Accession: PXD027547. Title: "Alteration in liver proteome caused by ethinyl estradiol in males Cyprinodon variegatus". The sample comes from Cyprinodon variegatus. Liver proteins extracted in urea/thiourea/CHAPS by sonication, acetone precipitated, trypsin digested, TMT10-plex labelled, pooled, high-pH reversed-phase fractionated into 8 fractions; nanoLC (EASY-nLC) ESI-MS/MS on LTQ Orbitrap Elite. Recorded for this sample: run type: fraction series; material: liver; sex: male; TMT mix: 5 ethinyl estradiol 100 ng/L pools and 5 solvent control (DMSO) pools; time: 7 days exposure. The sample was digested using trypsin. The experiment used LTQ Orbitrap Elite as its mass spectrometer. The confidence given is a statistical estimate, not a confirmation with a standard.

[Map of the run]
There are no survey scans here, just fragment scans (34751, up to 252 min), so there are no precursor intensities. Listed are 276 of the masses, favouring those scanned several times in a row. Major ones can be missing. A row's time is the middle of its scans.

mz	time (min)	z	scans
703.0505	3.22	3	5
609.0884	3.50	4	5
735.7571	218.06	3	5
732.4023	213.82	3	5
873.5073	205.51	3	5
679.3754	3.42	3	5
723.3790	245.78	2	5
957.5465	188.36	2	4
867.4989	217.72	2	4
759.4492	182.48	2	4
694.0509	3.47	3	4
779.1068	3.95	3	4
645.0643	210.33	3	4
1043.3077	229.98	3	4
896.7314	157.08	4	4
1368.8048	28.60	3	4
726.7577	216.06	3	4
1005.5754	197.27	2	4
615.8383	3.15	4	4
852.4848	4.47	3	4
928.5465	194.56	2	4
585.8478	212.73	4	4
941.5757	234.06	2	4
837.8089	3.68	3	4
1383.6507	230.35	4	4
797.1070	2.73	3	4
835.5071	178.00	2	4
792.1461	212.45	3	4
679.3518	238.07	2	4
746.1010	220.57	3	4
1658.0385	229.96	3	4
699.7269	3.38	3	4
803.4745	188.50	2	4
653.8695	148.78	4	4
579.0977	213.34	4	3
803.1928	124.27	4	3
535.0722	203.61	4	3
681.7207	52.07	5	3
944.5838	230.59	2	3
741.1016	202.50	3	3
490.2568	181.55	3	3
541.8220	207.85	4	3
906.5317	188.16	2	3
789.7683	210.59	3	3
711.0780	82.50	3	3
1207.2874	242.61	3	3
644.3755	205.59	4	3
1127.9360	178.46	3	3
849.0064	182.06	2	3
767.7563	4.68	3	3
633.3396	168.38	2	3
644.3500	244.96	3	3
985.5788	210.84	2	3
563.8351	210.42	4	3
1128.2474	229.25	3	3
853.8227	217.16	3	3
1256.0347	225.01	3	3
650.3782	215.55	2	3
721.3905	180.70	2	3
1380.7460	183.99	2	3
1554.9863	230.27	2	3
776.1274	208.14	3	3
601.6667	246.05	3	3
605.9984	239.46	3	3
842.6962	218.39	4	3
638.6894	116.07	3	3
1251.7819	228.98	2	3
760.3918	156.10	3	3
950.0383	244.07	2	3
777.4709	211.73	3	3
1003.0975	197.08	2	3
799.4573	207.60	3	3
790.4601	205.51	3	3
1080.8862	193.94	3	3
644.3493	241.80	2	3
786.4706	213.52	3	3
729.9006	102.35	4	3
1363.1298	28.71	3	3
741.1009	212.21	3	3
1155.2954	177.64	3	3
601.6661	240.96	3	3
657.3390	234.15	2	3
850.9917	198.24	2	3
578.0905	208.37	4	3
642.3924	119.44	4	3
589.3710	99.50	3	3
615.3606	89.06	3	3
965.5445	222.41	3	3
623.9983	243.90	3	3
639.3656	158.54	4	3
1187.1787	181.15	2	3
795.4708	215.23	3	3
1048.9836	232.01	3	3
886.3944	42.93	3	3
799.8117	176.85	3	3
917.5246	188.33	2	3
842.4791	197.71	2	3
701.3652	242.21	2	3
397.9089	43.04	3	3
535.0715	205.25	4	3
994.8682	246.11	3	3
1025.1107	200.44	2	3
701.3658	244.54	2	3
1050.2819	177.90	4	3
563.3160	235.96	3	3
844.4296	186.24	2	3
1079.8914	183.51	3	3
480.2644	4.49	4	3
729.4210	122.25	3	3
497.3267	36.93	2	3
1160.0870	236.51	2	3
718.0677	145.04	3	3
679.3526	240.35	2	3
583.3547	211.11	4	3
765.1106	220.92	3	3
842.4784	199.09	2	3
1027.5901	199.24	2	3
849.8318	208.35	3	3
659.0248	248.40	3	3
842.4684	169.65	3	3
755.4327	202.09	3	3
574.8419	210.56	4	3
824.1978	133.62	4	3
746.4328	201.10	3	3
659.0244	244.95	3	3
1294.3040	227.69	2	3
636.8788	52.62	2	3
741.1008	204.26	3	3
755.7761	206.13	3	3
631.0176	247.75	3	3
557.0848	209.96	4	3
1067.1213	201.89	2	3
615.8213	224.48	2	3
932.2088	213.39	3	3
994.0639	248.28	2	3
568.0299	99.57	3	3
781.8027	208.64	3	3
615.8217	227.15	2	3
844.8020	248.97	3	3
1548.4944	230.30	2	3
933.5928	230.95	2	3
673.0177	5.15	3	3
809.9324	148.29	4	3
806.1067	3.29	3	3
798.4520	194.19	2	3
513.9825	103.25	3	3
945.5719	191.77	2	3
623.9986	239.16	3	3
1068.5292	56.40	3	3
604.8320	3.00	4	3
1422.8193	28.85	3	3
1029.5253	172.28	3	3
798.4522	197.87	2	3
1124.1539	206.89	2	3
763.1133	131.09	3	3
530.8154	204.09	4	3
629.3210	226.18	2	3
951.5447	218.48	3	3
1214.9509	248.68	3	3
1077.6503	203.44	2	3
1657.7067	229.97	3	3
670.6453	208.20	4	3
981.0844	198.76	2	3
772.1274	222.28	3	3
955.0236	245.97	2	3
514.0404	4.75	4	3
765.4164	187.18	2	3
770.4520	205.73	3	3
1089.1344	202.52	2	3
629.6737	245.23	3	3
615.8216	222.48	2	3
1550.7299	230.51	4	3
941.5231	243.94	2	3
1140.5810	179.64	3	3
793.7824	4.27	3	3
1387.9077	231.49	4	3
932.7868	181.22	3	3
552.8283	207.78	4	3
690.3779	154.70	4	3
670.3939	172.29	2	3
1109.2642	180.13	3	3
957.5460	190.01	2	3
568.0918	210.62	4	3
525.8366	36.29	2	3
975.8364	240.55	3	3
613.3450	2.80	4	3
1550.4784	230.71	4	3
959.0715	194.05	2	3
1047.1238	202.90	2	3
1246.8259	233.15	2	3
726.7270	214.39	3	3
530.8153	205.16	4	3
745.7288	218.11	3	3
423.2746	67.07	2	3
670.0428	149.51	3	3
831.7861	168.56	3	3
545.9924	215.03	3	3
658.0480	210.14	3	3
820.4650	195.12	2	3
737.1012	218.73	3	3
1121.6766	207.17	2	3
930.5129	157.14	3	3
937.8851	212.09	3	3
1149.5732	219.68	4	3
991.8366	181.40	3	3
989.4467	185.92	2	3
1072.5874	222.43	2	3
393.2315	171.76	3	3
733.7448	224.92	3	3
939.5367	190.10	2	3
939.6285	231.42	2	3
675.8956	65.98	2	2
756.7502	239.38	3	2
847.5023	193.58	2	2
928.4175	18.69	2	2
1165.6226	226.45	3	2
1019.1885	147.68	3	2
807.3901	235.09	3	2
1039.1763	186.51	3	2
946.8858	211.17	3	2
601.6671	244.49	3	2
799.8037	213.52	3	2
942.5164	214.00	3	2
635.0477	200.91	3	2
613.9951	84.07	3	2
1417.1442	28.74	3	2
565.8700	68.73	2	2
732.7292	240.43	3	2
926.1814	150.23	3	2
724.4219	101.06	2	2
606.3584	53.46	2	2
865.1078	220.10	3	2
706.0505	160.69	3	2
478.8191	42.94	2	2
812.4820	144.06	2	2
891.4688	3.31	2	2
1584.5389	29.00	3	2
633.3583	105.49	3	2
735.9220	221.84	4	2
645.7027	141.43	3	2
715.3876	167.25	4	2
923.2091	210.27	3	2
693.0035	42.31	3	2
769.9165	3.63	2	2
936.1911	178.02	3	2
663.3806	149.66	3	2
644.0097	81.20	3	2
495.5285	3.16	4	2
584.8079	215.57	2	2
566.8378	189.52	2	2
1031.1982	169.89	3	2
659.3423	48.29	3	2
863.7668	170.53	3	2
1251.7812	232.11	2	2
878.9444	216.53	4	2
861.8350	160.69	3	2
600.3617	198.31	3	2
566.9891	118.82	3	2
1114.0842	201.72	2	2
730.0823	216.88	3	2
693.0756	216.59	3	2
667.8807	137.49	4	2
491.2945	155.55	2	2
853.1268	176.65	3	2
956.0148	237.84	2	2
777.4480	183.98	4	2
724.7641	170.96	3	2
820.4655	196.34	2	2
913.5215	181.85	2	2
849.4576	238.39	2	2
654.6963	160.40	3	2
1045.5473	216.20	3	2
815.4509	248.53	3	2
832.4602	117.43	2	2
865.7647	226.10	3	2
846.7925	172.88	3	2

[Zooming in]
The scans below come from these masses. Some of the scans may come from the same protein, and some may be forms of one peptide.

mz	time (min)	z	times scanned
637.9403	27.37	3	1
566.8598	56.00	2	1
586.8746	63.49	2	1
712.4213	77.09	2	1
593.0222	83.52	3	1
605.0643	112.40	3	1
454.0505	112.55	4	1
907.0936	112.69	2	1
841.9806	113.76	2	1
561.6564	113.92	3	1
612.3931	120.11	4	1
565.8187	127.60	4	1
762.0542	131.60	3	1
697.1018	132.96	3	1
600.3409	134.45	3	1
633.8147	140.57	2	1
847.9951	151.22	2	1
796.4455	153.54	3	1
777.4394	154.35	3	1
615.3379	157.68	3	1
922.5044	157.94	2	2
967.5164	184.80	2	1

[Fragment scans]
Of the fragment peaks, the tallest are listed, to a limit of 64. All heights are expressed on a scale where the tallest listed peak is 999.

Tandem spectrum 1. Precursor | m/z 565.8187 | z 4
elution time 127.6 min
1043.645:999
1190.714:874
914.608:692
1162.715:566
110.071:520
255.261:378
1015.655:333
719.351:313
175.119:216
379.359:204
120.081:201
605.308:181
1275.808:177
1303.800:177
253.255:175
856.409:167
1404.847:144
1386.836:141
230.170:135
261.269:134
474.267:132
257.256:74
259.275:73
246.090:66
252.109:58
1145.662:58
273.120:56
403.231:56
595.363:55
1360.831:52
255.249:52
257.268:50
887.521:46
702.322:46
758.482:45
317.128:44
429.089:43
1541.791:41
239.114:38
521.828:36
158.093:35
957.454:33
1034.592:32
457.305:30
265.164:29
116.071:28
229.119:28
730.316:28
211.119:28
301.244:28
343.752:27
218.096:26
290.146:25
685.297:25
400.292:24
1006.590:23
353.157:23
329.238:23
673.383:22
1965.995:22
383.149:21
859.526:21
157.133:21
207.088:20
Ions assigned:
1043.645  b5
1190.714  b6
914.608  b4
1162.715  a6
110.071  imm(H)
1015.655  a5
719.351  y6
175.119  y1
120.081  imm(F)
605.308  y5
1275.808  a7
1303.800  b7
856.409  y7
1404.847  b8
1386.836  b8-H2O
230.170  whole tag
474.267  y4
246.090  int(NM)
252.109  int(HN)
273.120  y2-NH3
403.231  y3
702.322  y6-NH3
317.128  int(NMA)
239.114  int(TH)
158.093  y1-NH3
957.454  y8
229.119  int(LD)
211.119  int(TH-CO)
301.244  a1
343.752  b2++
218.096  int(NM-CO)
290.146  y2
400.292  b3++
353.157  int(THN)
329.238  b1
383.149  int(HNM)
Suggested sequence: [TMT6plex]-VK[TMT6plex]LDEFITHNMALDR
P(correct): 99%
Also possible: -
Source protein: Alcohol dehydrogenase 1 (A0A3Q2D7Y6)

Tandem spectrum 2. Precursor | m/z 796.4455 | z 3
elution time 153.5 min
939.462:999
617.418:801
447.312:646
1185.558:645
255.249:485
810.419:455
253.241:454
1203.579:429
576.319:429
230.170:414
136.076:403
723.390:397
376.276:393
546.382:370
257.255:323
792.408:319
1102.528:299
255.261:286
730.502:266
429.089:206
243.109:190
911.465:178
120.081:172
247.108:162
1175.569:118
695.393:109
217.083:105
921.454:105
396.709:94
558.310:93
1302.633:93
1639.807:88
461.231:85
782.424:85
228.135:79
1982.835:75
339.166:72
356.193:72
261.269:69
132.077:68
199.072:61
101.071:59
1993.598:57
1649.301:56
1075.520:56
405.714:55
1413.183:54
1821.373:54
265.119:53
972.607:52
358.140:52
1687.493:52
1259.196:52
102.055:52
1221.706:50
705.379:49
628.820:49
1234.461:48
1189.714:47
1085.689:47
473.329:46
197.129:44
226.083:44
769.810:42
Ions assigned:
939.462  b7
617.418  y4
447.312  y2
1185.558  b9-H2O
810.419  b6
1203.579  b9
576.319  b4
230.170  whole tag
136.076  imm(Y)
723.390  b5
376.276  y1
546.382  y3
792.408  b6-H2O
1102.528  b8
730.502  y5
243.109  int(NQ)
911.465  a7
120.081  imm(F)
247.108  int(YT-H2O)
695.393  a5
217.083  int(SE)
921.454  b7-H2O
558.310  b4-H2O
1302.633  b10
1639.807  b13-H2O
782.424  a6
228.135  int(LN)
356.193  int(LNQ)
199.072  int(SE-H2O)
101.071  imm(Q)
265.119  int(YT)
972.607  y7
102.055  imm(E)
705.379  b5-H2O
1085.689  y8
Suggested sequence: [TMT6plex]-GTSTFSEYTVLNQIAVAK[TMT6plex]
P(correct): 99%
Also possible: -
Source protein: Alcohol dehydrogenase 1 (A0A3Q2D7Y6)

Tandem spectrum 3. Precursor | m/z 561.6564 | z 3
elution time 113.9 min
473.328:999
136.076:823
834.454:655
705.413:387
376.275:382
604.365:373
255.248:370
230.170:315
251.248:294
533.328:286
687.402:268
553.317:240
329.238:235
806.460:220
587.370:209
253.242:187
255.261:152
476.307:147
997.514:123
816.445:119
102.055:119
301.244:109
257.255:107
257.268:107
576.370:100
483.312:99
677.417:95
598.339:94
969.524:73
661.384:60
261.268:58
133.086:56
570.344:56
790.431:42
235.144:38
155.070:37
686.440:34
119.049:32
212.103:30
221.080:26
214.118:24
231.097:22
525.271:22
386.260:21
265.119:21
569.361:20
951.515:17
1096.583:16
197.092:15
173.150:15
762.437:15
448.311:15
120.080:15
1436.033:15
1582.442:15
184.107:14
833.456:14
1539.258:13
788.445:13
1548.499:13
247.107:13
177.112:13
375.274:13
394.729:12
Ions assigned:
473.328  y2
136.076  imm(Y)
834.454  b6
705.413  b5
376.275  y1
604.365  b4
230.170  whole tag
533.328  b3
687.402  b5-H2O
329.238  b1
806.460  a6
587.370  y3
476.307  b2
997.514  b7
816.445  b6-H2O
102.055  imm(E)
301.244  a1
576.370  a4
677.417  a5
969.524  a7
570.344  y3-NH3
686.440  y4
212.103  int(NP)
214.118  int(VN)
231.097  int(TE)
569.361  y3-H2O
1096.583  b8
448.311  a2
120.080  imm(F)
184.107  int(NP-CO)
Suggested sequence: [TMT6plex]-VFGATEYVNPK[TMT6plex]
P(correct): 99%
Also possible: -
Source protein: Alcohol dehydrogenase 1 (A0A3Q2D7Y6)

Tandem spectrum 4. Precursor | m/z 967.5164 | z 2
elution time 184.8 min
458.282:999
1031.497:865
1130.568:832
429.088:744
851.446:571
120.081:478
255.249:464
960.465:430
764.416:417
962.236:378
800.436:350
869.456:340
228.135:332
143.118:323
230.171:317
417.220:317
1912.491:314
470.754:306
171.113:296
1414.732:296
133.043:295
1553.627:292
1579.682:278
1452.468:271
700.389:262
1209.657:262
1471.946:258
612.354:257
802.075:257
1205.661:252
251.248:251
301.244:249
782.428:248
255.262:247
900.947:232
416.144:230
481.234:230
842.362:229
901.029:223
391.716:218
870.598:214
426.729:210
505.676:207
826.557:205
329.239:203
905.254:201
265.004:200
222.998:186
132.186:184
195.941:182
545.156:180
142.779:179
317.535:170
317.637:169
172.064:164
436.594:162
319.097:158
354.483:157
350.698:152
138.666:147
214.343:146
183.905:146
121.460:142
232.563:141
Ions assigned:
458.282  b2
1031.497  b8
1130.568  b9
120.081  imm(F)
960.465  b7
800.436  b6
228.135  int(GLG)
230.171  whole tag
133.043  imm(C(cam))
612.354  b4
301.244  a1
782.428  b6-H2O
329.239  b1
Suggested sequence: [TMT6plex]-VEPGSTC[Carbamidomethyl]AVFGLGAVGLA
P(correct): 75%
Also possible: -
Source protein: Alcohol dehydrogenase 1 (A0A3Q2D7Y6), if the peptide is right

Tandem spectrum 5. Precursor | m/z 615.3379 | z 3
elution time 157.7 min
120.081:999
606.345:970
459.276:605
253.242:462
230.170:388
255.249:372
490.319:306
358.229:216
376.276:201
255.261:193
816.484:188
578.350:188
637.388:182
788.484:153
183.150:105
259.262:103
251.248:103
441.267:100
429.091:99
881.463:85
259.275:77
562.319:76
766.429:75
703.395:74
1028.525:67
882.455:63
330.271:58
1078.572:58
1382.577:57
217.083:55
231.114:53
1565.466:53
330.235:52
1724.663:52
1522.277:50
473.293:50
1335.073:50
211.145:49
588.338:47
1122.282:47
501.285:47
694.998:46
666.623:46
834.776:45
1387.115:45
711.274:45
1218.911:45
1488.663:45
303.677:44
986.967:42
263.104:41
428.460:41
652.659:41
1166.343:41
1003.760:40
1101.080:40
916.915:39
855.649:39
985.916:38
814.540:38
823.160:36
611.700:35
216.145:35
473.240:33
Ions assigned:
120.081  imm(F)
606.345  b3
459.276  b2
230.170  whole tag
490.319  y2
358.229  b1
376.276  y1
816.484  b5
578.350  a3
637.388  y3
788.484  a5
183.150  int(PL-CO)
441.267  b2-H2O
881.463  y5
766.429  y4
703.395  b4
1028.525  y6
1078.572  b7
330.235  a1
473.293  y2-NH3
211.145  int(PL)
588.338  b3-H2O
263.104  int(FN[Deamidated])
473.240  int(PLFN[Deamidated])
Suggested sequence: [TMT6plex]-QTFPLFN[Deamidated]EFNK[TMT6plex]
P(correct): 99%
Also possible: -
Source protein: Cytochrome P450 2K1-like (A0A3Q2CXR2)

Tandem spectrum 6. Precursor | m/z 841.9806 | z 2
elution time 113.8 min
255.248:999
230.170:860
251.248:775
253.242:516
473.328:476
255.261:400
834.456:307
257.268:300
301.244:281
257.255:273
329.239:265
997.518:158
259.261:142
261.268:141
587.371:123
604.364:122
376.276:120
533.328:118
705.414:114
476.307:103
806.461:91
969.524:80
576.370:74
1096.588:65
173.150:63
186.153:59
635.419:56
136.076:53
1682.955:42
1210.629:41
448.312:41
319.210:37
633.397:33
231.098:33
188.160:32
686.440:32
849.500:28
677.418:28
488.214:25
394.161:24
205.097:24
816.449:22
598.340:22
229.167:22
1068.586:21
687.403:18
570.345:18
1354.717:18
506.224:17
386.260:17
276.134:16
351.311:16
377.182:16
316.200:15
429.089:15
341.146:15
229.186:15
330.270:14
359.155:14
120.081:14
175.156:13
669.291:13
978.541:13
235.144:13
Same neutral mass as scan 3, at another charge and at about the same time. Recurring here: scan 3's b5, b6, b7, b8, y1, y2, y3 and y4.
Ions assigned:
230.170  whole tag
473.328  y2
834.456  b6
301.244  a1
329.239  b1
997.518  b7
587.371  y3
604.364  b4
376.276  y1
533.328  b3
705.414  b5
476.307  b2
806.461  a6
969.524  a7
576.370  a4
1096.588  b8
136.076  imm(Y)
1682.955  precursor
1210.629  b9
448.312  a2
686.440  y4
849.500  y5
677.418  a5
394.161  int(TEY)
816.449  b6-H2O
1068.586  a8
687.403  b5-H2O
570.345  y3-NH3
1354.717  y10
506.224  int(EYVN)
276.134  int(FGA)
377.182  int(YVN)
359.155  int(GATE)
120.081  imm(F)
978.541  y6
Suggested sequence: [TMT6plex]-VFGATEYVNPK[TMT6plex]
P(correct): 99%
Also possible: -
Source protein: Alcohol dehydrogenase 1 (A0A3Q2D7Y6)

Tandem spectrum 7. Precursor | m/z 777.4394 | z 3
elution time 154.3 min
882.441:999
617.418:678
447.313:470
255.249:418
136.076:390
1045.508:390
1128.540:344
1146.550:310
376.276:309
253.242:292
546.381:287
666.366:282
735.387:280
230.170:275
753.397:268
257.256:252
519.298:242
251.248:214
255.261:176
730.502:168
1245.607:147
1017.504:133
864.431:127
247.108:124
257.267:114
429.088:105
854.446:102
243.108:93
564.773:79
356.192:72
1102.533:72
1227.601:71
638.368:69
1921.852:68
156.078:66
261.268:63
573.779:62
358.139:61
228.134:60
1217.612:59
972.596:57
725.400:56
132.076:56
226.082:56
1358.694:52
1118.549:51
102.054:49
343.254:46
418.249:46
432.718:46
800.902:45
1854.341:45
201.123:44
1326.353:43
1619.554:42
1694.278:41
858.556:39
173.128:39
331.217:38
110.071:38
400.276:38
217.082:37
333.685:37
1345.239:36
Against scan 2, this peptide measures about 57.02 Da lighter. The peaks in common include scan 2's y1, y2, y3, y4, y5 and y7. Shifted by that mass: scan 2's b4 to 519.298 (b3 here), b5 to 666.366 (b4 here), b6 to 753.397 (b5 here), b7 to 882.441 (b6 here), b8 to 1045.508 (b7 here).
Ions assigned:
882.441  b6
617.418  y4
447.313  y2
136.076  imm(Y)
1045.508  b7
1128.540  b8-H2O
1146.550  b8
376.276  y1
546.381  y3
666.366  b4
735.387  b5-H2O
230.170  whole tag
753.397  b5
519.298  b3
730.502  y5
1245.607  b9
1017.504  a7
864.431  b6-H2O
854.446  a6
243.108  int(NQ)
356.192  int(LNQ)
1227.601  b9-H2O
638.368  a4
228.134  int(LN)
972.596  y7
725.400  a5
1358.694  b10
1118.549  a8
102.054  imm(E)
418.249  b2
201.123  int(TV)
858.556  y6
173.128  int(TV-CO)
331.217  b1
217.082  int(SE)
Suggested sequence: [TMT6plex]-TSTFSEYTVLNQIAVAK[TMT6plex]
P(correct): 99%
Also possible: -
Source protein: Alcohol dehydrogenase 1 (A0A3Q2D7Y6)

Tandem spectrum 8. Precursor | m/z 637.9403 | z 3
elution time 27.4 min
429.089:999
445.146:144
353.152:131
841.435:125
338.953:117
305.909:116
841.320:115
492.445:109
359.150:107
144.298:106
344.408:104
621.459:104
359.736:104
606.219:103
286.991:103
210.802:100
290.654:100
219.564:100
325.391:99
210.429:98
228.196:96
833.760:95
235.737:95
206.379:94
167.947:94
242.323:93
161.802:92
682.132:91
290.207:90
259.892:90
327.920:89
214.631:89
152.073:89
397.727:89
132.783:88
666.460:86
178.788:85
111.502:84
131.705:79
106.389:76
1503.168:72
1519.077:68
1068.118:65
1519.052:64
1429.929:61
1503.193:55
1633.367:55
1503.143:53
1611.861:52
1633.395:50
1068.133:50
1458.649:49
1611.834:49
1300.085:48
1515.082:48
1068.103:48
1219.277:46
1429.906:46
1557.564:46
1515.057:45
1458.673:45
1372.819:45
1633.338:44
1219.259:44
Ions assigned: -
Suggested sequence: no confident match

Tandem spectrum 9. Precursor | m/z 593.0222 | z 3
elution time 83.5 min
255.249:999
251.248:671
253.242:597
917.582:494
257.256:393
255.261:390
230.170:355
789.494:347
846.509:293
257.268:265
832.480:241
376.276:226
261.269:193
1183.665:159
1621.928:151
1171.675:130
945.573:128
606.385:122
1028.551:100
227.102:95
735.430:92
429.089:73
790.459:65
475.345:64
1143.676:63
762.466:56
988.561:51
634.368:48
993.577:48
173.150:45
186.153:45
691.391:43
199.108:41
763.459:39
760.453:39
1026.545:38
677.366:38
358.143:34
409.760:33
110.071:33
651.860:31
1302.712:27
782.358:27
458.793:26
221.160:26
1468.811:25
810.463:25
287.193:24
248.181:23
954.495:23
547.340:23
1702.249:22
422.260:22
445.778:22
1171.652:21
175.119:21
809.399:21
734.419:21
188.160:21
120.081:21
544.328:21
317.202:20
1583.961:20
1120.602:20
Ions assigned:
917.582  a5
230.170  whole tag
789.494  b3
846.509  b4
832.480  y5
376.276  y1
1171.675  b7
945.573  b5
606.385  y3
735.430  y4
475.345  y2
1143.676  a7
988.561  y7
358.143  int(PEM)
651.860  b8++
1302.712  b8
317.202  b1
Suggested sequence: [TMT6plex]-SK[TMT6plex]DGVPEMVK[TMT6plex]
P(correct): 99%
Also possible: -
Source protein: Alcohol dehydrogenase 1 (A0A3Q2D7Y6)

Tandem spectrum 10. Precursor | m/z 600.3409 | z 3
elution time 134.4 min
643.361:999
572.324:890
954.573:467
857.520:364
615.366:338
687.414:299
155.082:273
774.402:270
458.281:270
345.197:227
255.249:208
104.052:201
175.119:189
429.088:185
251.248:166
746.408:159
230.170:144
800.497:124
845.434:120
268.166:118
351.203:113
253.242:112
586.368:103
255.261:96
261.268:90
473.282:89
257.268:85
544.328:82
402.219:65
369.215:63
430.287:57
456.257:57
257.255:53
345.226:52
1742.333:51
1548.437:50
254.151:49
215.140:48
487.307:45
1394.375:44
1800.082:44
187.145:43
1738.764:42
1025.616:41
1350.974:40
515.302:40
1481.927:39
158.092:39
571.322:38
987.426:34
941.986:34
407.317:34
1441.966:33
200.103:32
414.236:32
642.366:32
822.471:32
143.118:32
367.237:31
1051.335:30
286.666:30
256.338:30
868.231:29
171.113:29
Ions assigned:
643.361  b4
572.324  b3
954.573  y9
857.520  y8
615.366  a4
687.414  y6
155.082  int(PG)
774.402  b5
458.281  b2
345.197  b1
104.052  imm(M)
175.119  y1
746.408  a5
230.170  whole tag
800.497  y7
845.434  b6
268.166  int(PGL)
586.368  y5
473.282  y4
544.328  a3
369.215  int(PGLT)
430.287  a2
456.257  y4-NH3
345.226  y3
215.140  int(LT)
187.145  int(LT-CO)
1025.616  y10
158.092  y1-NH3
200.103  int(QA)
414.236  int(TIQA)
143.118  int(GL-CO)
171.113  int(GL)
Suggested sequence: [TMT6plex]-DLNAMAPGLTIQAVR
P(correct): 99%
Also possible: -
Source protein: Erlin-1 (A0A3Q2CD34)

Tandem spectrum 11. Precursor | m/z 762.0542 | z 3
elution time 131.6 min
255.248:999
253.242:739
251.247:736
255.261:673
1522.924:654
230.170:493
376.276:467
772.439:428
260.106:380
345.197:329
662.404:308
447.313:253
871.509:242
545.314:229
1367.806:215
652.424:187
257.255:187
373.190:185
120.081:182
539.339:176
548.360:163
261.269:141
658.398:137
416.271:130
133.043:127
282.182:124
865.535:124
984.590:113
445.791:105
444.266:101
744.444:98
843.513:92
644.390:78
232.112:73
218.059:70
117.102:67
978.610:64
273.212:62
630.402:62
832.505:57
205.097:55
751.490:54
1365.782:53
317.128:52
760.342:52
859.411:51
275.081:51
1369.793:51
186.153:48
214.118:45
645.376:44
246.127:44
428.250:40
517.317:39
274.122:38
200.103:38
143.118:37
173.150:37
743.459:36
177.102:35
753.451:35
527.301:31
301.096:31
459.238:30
Ions assigned:
230.170  whole tag
376.276  y1
260.106  b2
345.197  a3
662.404  y4
447.313  y2
545.314  y9-H2O++
373.190  b3
120.081  imm(F)
548.360  y3
133.043  imm(C(cam))
744.444  y5-NH3
644.390  y4-H2O
232.112  a2
832.505  y6
317.128  int(C[Carbamidomethyl]GV)
760.342  b7
859.411  b8
275.081  int(GC[Carbamidomethyl]G)
645.376  y4-NH3
200.103  int(GAA)
743.459  y5-H2O
Suggested sequence: VC[Carbamidomethyl]LLGC[Carbamidomethyl]GVC[Carbamidomethyl]TGFGAAVNTAK[TMT6plex]
P(correct): 90%
Also possible: -
Source protein: Alcohol dehydrogenase 1 (A0A3Q2D7Y6)

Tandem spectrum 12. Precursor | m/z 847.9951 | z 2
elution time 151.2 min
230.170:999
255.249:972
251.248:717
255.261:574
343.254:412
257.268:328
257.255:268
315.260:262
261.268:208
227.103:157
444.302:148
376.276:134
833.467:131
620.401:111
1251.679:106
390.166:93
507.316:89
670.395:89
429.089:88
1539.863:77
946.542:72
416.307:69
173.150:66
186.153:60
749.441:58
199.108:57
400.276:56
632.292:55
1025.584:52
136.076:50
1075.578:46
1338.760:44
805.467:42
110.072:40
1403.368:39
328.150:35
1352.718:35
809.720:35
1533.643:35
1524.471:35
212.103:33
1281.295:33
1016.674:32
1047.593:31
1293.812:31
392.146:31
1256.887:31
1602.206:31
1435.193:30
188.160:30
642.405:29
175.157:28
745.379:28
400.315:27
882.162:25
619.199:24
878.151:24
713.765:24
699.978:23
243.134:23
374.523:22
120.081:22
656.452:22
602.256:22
Ions assigned:
230.170  whole tag
343.254  b1
315.260  a1
444.302  b2
376.276  y1
833.467  b5
620.401  y3
1251.679  y8
390.166  int(PEY)
507.316  y2
670.395  b4
946.542  b6
416.307  a2
749.441  y4
632.292  int(PEYLE)
1025.584  y6
136.076  imm(Y)
1075.578  b7
805.467  a5
328.150  int(TPE)
1352.718  y9
1047.593  a7
642.405  a4
745.379  int(PEYLEL)
Suggested sequence: [TMT6plex]-LTPEYLELMK[TMT6plex]
P(correct): 99%
Also possible: -
Source protein: Erlin-1 (A0A3Q2CD34)

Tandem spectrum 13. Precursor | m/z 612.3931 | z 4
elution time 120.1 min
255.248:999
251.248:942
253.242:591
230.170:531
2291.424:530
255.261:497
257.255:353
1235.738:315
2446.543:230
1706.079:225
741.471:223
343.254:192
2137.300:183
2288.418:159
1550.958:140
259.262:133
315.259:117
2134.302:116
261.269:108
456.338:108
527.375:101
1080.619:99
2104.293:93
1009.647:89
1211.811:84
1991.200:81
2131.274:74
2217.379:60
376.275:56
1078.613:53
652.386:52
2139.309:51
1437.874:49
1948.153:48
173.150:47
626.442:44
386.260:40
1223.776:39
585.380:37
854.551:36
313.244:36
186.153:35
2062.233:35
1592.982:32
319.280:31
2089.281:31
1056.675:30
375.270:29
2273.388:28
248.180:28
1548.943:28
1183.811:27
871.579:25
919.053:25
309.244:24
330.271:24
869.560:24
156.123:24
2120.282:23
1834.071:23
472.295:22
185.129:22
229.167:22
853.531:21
Ions assigned:
230.170  whole tag
1235.738  y6
2446.543  precursor
1706.079  y8
741.471  b5
343.254  b1
315.259  a1
456.338  b2
527.375  b3
2104.293  y12
1009.647  y4
1211.811  b7
1991.200  y11
376.275  y1
652.386  y3
626.442  b4
1223.776  precursor++
854.551  b6
1592.982  y7
1183.811  a7
Suggested sequence: [TMT6plex]-IIAVDIK[TMT6plex]PEK[TMT6plex]FEK[TMT6plex]
P(correct): 99%
Also possible: -
Source protein: Alcohol dehydrogenase 1 (A0A3Q2D7Y6)

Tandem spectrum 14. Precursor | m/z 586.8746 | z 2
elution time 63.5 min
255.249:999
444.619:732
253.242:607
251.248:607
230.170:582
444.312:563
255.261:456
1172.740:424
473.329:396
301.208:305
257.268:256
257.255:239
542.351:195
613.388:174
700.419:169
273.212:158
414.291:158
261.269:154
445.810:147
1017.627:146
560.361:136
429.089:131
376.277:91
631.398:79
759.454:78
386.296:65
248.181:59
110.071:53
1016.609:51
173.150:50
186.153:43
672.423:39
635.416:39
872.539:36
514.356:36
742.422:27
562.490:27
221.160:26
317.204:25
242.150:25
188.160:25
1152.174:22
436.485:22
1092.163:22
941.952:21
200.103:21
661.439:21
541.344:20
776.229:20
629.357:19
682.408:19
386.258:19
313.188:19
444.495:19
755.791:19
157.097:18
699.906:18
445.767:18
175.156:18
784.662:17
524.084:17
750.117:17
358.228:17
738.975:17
Ions assigned:
230.170  whole tag
1172.740  precursor
473.329  y2
301.208  b1
542.351  b3
613.388  b4
700.419  b5
273.212  a1
414.291  b2
560.361  y3
376.277  y1
631.398  y4
759.454  y5
386.296  a2
672.423  a5
872.539  y6
514.356  a3
682.408  b5-H2O
313.188  int(IQA)
Suggested sequence: [TMT6plex]-AIQASPK[TMT6plex]
P(correct): 99%
Also possible: -
Source protein: Sushi domain containing 2 (A0A3Q2DGF0)

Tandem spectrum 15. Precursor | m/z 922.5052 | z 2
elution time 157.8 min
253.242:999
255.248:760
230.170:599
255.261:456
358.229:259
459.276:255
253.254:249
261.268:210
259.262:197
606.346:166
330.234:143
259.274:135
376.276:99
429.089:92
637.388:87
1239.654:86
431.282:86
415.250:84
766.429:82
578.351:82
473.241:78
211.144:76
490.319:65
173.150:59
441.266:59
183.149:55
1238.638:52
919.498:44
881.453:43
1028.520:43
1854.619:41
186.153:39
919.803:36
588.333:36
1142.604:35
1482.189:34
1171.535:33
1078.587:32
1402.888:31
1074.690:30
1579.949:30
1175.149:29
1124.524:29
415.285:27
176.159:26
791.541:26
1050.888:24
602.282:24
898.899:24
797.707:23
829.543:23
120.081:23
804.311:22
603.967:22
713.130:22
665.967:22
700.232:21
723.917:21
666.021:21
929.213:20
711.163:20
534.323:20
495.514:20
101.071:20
The same neutral mass as scan 5, in a different charge state and at about the same time. The peaks in common include scan 5's b3, b7, y1, y2, y3, y4, y5 and y6.
Ions assigned:
230.170  whole tag
358.229  b1
459.276  b2
606.346  b3
330.234  a1
376.276  y1
637.388  y3
431.282  a2
766.429  y4
578.351  a3
473.241  int(PLFN[Deamidated])
490.319  y2
441.266  b2-H2O
881.453  y5
1028.520  y6
588.333  b3-H2O
1078.587  b7
602.282  int(PLFN[Deamidated]E)
120.081  imm(F)
101.071  imm(Q)
Suggested sequence: [TMT6plex]-QTFPLFN[Deamidated]EFNK[TMT6plex]
P(correct): 99%
Also possible: -
Source protein: Cytochrome P450 2K1-like (A0A3Q2CXR2)

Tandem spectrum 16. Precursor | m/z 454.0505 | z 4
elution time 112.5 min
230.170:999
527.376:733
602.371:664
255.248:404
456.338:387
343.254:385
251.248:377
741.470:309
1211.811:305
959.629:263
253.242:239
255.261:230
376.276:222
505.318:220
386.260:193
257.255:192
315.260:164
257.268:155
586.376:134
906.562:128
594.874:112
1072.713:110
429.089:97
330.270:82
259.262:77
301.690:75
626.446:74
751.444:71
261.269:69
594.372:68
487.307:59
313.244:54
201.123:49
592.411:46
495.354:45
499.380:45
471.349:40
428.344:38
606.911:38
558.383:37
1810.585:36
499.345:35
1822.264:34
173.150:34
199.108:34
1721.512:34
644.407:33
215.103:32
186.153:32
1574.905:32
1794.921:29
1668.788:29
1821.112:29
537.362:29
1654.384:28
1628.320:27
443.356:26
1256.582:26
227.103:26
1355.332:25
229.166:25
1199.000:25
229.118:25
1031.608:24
Compared with scan 13, the neutral mass is about 633.37 Da lighter. Shared peaks include scan 13's b1, b2, b3, b4, b5, b7 and y1. Shifted by that mass: that scan's y6 to 602.371 (y3 here), y7 to 959.629 (y4 here), y8 to 1072.713 (y5 here).
Ions assigned:
230.170  whole tag
527.376  b3
602.371  y3
456.338  b2
343.254  b1
741.470  b5
1211.811  b7
959.629  y4
376.276  y1
505.318  y2
315.260  a1
586.376  int(DIK[TMT6plex])
1072.713  y5
301.690  y3++
626.446  b4
594.372  y6++
487.307  y2-H2O
201.123  int(DI-CO)
499.380  a3
471.349  int(IK[TMT6plex])
428.344  a2
199.108  int(PE-CO)
215.103  int(VD)
443.356  int(IK[TMT6plex]-CO)
227.103  int(PE)
229.118  int(DI)
Suggested sequence: [TMT6plex]-IIAVDIK[TMT6plex]PEK[TMT6plex]
P(correct): 99%
Also possible: -
Source protein: Alcohol dehydrogenase 1 (A0A3Q2D7Y6)

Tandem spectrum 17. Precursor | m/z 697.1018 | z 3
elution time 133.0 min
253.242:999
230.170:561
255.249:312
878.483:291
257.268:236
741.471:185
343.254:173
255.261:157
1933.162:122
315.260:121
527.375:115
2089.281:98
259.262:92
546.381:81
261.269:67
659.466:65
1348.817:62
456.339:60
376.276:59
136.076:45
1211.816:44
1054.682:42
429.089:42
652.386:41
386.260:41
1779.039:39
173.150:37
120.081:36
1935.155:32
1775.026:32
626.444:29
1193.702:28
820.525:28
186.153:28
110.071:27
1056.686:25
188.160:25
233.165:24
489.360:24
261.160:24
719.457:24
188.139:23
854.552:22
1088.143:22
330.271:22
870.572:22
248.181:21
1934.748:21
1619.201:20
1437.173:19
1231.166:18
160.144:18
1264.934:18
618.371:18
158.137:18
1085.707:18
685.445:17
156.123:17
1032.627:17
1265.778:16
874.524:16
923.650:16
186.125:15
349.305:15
Against scan 16, this peptide measures about 276.11 Da heavier. Shared peaks include that scan's b1, b2, b3, b4, b5 and b7. Shifted by that mass: scan 16's y1 to 652.386 (y3 here), y3 to 878.483 (y5 here), y5 to 1348.817 (y7 here).
Ions assigned:
230.170  whole tag
878.483  y5
741.471  b5
343.254  b1
315.260  a1
527.375  b3
2089.281  precursor
1348.817  y7
456.339  b2
1211.816  b7
652.386  y3
120.081  imm(F)
626.444  b4
719.457  b9++
854.552  b6
618.371  y6++
685.445  int(VDIK[TMT6plex])
Suggested sequence: [TMT6plex]-IIAVDIK[TMT6plex]PEK[TMT6plex]FE
P(correct): 99%
Also possible: -
Source protein: Alcohol dehydrogenase 1 (A0A3Q2D7Y6)

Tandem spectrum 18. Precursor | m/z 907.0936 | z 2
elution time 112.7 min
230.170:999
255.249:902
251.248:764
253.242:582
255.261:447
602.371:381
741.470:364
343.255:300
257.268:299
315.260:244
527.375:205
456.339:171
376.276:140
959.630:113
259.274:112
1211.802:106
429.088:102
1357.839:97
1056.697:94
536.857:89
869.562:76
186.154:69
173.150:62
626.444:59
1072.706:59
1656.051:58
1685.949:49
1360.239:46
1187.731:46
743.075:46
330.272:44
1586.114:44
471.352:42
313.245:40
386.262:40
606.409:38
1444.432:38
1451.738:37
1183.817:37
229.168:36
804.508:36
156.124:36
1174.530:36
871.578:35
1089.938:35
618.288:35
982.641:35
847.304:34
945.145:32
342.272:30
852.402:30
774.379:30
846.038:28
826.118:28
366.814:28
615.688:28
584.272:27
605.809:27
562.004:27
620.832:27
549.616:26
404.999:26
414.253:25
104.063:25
Same neutral mass as scan 16, at another charge and at about the same time. Shared peaks include that scan's b3, b4, b5, b7, y1, y3, y4 and y5.
Ions assigned:
230.170  whole tag
602.371  y3
741.470  b5
343.255  b1
315.260  a1
527.375  b3
456.339  b2
376.276  y1
959.630  y4
1211.802  b7
1357.839  y8
536.857  y5++
626.444  b4
1072.706  y5
1187.731  y6
606.409  b7++
1183.817  a7
Suggested sequence: [TMT6plex]-IIAVDIK[TMT6plex]PEK[TMT6plex]
P(correct): 99%
Also possible: -
Source protein: Alcohol dehydrogenase 1 (A0A3Q2D7Y6)

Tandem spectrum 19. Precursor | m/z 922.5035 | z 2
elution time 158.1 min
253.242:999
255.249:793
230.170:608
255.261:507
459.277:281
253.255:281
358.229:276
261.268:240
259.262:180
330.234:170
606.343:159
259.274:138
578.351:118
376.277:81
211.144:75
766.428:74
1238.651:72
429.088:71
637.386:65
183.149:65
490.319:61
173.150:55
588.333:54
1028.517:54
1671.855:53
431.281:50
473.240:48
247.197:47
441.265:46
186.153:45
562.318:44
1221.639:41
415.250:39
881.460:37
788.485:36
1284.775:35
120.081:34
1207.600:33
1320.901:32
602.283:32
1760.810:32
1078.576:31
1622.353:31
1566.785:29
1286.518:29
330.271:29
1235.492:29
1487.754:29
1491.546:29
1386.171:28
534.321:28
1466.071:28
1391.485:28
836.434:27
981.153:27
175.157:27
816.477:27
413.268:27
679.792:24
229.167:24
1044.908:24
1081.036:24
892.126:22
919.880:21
The same neutral mass as scan 5, at another charge and at about the same time. The peaks in common include that scan's b5, b7, y1, y2, y3, y4, y5 and y6.
Ions assigned:
230.170  whole tag
459.277  b2
358.229  b1
330.234  a1
606.343  b3
578.351  a3
376.277  y1
766.428  y4
1238.651  y8
637.386  y3
490.319  y2
588.333  b3-H2O
1028.517  y6
431.281  a2
473.240  int(PLFN[Deamidated])
441.265  b2-H2O
1221.639  y8-NH3
881.460  y5
788.485  a5
120.081  imm(F)
1207.600  b8
602.283  int(PLFN[Deamidated]E)
1078.576  b7
816.477  b5
Suggested sequence: [TMT6plex]-QTFPLFN[Deamidated]EFNK[TMT6plex]
P(correct): 99%
Also possible: -
Source protein: Cytochrome P450 2K1-like (A0A3Q2CXR2)

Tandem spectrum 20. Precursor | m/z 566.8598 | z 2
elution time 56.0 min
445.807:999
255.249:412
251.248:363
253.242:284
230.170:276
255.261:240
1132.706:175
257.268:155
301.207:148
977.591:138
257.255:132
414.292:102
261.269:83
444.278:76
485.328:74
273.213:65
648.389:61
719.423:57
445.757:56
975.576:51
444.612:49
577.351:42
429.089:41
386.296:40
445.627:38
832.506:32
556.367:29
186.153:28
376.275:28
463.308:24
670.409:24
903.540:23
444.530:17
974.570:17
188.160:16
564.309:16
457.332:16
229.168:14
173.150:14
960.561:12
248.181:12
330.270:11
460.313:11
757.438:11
Ions assigned:
230.170  whole tag
1132.706  precursor
301.207  b1
414.292  b2
485.328  b3
273.213  a1
648.389  y4
719.423  y5
577.351  y3
386.296  a2
832.506  y6
556.367  b4
376.275  y1
463.308  y2
670.409  b5
457.332  a3
757.438  b6
Suggested sequence: [TMT6plex]-AIAANSK[TMT6plex]
P(correct): 99%
Also possible: -
Source protein: Erlin-1 (A0A3Q2CD34)

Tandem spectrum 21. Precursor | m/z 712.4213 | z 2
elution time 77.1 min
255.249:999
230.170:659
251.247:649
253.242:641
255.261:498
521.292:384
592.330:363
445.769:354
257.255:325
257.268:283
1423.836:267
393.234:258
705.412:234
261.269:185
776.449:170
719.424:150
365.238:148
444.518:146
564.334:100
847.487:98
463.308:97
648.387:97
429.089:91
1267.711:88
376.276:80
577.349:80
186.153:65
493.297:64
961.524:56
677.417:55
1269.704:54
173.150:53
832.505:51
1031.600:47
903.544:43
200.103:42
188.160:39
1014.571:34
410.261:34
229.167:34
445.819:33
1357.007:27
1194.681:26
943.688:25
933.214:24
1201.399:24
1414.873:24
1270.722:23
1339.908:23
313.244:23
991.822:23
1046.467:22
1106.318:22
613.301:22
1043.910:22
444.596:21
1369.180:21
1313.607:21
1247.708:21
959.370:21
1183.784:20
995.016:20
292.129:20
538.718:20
Relative to scan 20, this peptide measures about 291.12 Da heavier. Shared peaks include that scan's y1, y2, y3, y4, y5 and y6. Shifted by that mass: scan 20's b1 to 592.330 (b3 here), b2 to 705.412 (b4 here), b3 to 776.449 (b5 here), b4 to 847.487 (b6 here), b5 to 961.524 (b7 here).
Ions assigned:
230.170  whole tag
521.292  b2
592.330  b3
1423.836  precursor
393.234  b1
705.412  b4
776.449  b5
719.424  y5
365.238  a1
564.334  a3
847.487  b6
463.308  y2
648.387  y4
376.276  y1
577.349  y3
493.297  a2
961.524  b7
677.417  a4
832.505  y6
1031.600  y8
903.544  y7
1014.571  y8-NH3
Suggested sequence: [TMT6plex]-YQAIAANSK[TMT6plex]
P(correct): 99%
Also possible: -
Source protein: Erlin-1 (A0A3Q2CD34)

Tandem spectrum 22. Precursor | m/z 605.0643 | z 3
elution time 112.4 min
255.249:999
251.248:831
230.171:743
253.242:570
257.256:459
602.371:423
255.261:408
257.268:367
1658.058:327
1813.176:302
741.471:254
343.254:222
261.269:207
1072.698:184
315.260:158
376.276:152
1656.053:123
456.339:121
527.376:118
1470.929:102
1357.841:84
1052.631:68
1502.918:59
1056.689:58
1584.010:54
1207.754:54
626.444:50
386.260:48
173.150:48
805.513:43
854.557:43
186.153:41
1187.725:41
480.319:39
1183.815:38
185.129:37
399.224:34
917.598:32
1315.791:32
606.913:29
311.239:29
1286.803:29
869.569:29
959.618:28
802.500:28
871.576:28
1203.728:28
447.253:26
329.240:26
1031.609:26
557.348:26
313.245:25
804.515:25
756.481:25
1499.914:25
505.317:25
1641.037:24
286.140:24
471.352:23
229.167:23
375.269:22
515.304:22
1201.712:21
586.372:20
The same neutral mass as scan 18, in a different charge state and at about the same time. The peaks in common include that scan's b1, b2, b3, b4, b5, y1, y3 and y8.
Ions assigned:
230.171  whole tag
602.371  y3
1813.176  precursor
741.471  b5
343.254  b1
315.260  a1
376.276  y1
456.339  b2
527.376  b3
1470.929  y9
1357.841  y8
626.444  b4
854.557  b6
480.319  y4++
399.224  int(IAVD)
1286.803  y7
505.317  y2
286.140  int(AVD)
Suggested sequence: [TMT6plex]-IIAVDIK[TMT6plex]PEK[TMT6plex]
P(correct): 99%
Also possible: -
Source protein: Alcohol dehydrogenase 1 (A0A3Q2D7Y6)

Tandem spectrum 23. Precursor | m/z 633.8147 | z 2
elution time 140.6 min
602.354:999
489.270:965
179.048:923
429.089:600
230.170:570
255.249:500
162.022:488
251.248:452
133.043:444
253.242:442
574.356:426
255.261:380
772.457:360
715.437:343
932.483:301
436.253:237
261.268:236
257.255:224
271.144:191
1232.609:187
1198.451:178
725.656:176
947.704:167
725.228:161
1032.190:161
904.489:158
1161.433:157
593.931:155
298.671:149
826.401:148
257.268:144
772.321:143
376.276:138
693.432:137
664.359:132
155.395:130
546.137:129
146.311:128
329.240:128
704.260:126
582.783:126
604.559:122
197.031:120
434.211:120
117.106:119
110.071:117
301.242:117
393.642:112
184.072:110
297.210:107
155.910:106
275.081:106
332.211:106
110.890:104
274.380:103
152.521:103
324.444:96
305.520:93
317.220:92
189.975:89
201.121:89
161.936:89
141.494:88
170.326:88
Ions assigned:
602.354  b3
489.270  b2
179.048  y1
230.170  whole tag
133.043  imm(C(cam))
574.356  a3
772.457  b5
715.437  b4
932.483  b6
904.489  a6
329.240  b1
301.242  a1
275.081  int(GC[Carbamidomethyl]G)
Suggested sequence: [TMT6plex]-VC[Carbamidomethyl]LLGC[Carbamidomethyl]GVC[Carbamidomethyl]
P(correct): 99%
Also possible: -
Source protein: Alcohol dehydrogenase 1 (A0A3Q2D7Y6)

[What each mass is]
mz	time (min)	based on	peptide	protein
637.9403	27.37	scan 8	unassigned	-
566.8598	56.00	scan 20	[TMT6plex]-AIAANSK[TMT6plex]	Erlin-1 (A0A3Q2CD34)
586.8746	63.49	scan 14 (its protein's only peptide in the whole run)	[TMT6plex]-AIQASPK[TMT6plex]	Sushi domain containing 2 (A0A3Q2DGF0) (rests on one peptide)
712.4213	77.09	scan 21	[TMT6plex]-YQAIAANSK[TMT6plex]	Erlin-1 (A0A3Q2CD34)
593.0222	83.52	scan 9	[TMT6plex]-SK[TMT6plex]DGVPEMVK[TMT6plex]	Alcohol dehydrogenase 1 (A0A3Q2D7Y6)
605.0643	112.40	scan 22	[TMT6plex]-IIAVDIK[TMT6plex]PEK[TMT6plex]	Alcohol dehydrogenase 1 (A0A3Q2D7Y6)
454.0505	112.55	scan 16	[TMT6plex]-IIAVDIK[TMT6plex]PEK[TMT6plex]	Alcohol dehydrogenase 1 (A0A3Q2D7Y6)
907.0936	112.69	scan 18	[TMT6plex]-IIAVDIK[TMT6plex]PEK[TMT6plex]	Alcohol dehydrogenase 1 (A0A3Q2D7Y6)
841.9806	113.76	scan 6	[TMT6plex]-VFGATEYVNPK[TMT6plex]	Alcohol dehydrogenase 1 (A0A3Q2D7Y6)
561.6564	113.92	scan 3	[TMT6plex]-VFGATEYVNPK[TMT6plex]	Alcohol dehydrogenase 1 (A0A3Q2D7Y6)
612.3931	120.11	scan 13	[TMT6plex]-IIAVDIK[TMT6plex]PEK[TMT6plex]FEK[TMT6plex]	Alcohol dehydrogenase 1 (A0A3Q2D7Y6)
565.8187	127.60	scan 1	[TMT6plex]-VK[TMT6plex]LDEFITHNMALDR	Alcohol dehydrogenase 1 (A0A3Q2D7Y6)
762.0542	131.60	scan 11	VC[Carbamidomethyl]LLGC[Carbamidomethyl]GVC[Carbamidomethyl]TGFGAAVNTAK[TMT6plex]	Alcohol dehydrogenase 1 (A0A3Q2D7Y6)
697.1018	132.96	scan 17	[TMT6plex]-IIAVDIK[TMT6plex]PEK[TMT6plex]FE	Alcohol dehydrogenase 1 (A0A3Q2D7Y6)
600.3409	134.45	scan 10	[TMT6plex]-DLNAMAPGLTIQAVR	Erlin-1 (A0A3Q2CD34)
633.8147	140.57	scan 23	[TMT6plex]-VC[Carbamidomethyl]LLGC[Carbamidomethyl]GVC[Carbamidomethyl]	Alcohol dehydrogenase 1 (A0A3Q2D7Y6)
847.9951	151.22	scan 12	[TMT6plex]-LTPEYLELMK[TMT6plex]	Erlin-1 (A0A3Q2CD34)
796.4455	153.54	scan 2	[TMT6plex]-GTSTFSEYTVLNQIAVAK[TMT6plex]	Alcohol dehydrogenase 1 (A0A3Q2D7Y6)
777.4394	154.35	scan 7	[TMT6plex]-TSTFSEYTVLNQIAVAK[TMT6plex]	Alcohol dehydrogenase 1 (A0A3Q2D7Y6)
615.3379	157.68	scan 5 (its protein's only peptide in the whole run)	[TMT6plex]-QTFPLFN[Deamidated]EFNK[TMT6plex]	Cytochrome P450 2K1-like (A0A3Q2CXR2) (rests on one peptide)
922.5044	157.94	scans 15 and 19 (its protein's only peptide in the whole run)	[TMT6plex]-QTFPLFN[Deamidated]EFNK[TMT6plex]	Cytochrome P450 2K1-like (A0A3Q2CXR2) (rests on one peptide)
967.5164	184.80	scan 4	[TMT6plex]-VEPGSTC[Carbamidomethyl]AVFGLGAVGLA (uncertain)	Alcohol dehydrogenase 1 (A0A3Q2D7Y6), if the peptide is right

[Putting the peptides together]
- Scans 1, 2, 3, 6, 7, 9, 11, 13, 16, 17, 18, 22 and 23: 10 peptides of Alcohol dehydrogenase 1 (A0A3Q2D7Y6). These scans cover residues 144-161, 171-190, 221-233, 236-246, 325-334 and 341-355 of its 378 residues. Scan 4 may belong here too.
- Scans 10, 12, 20 and 21: 4 peptides of Erlin-1 (A0A3Q2CD34). These scans cover residues 157-171 and 278-296 of its 338 residues.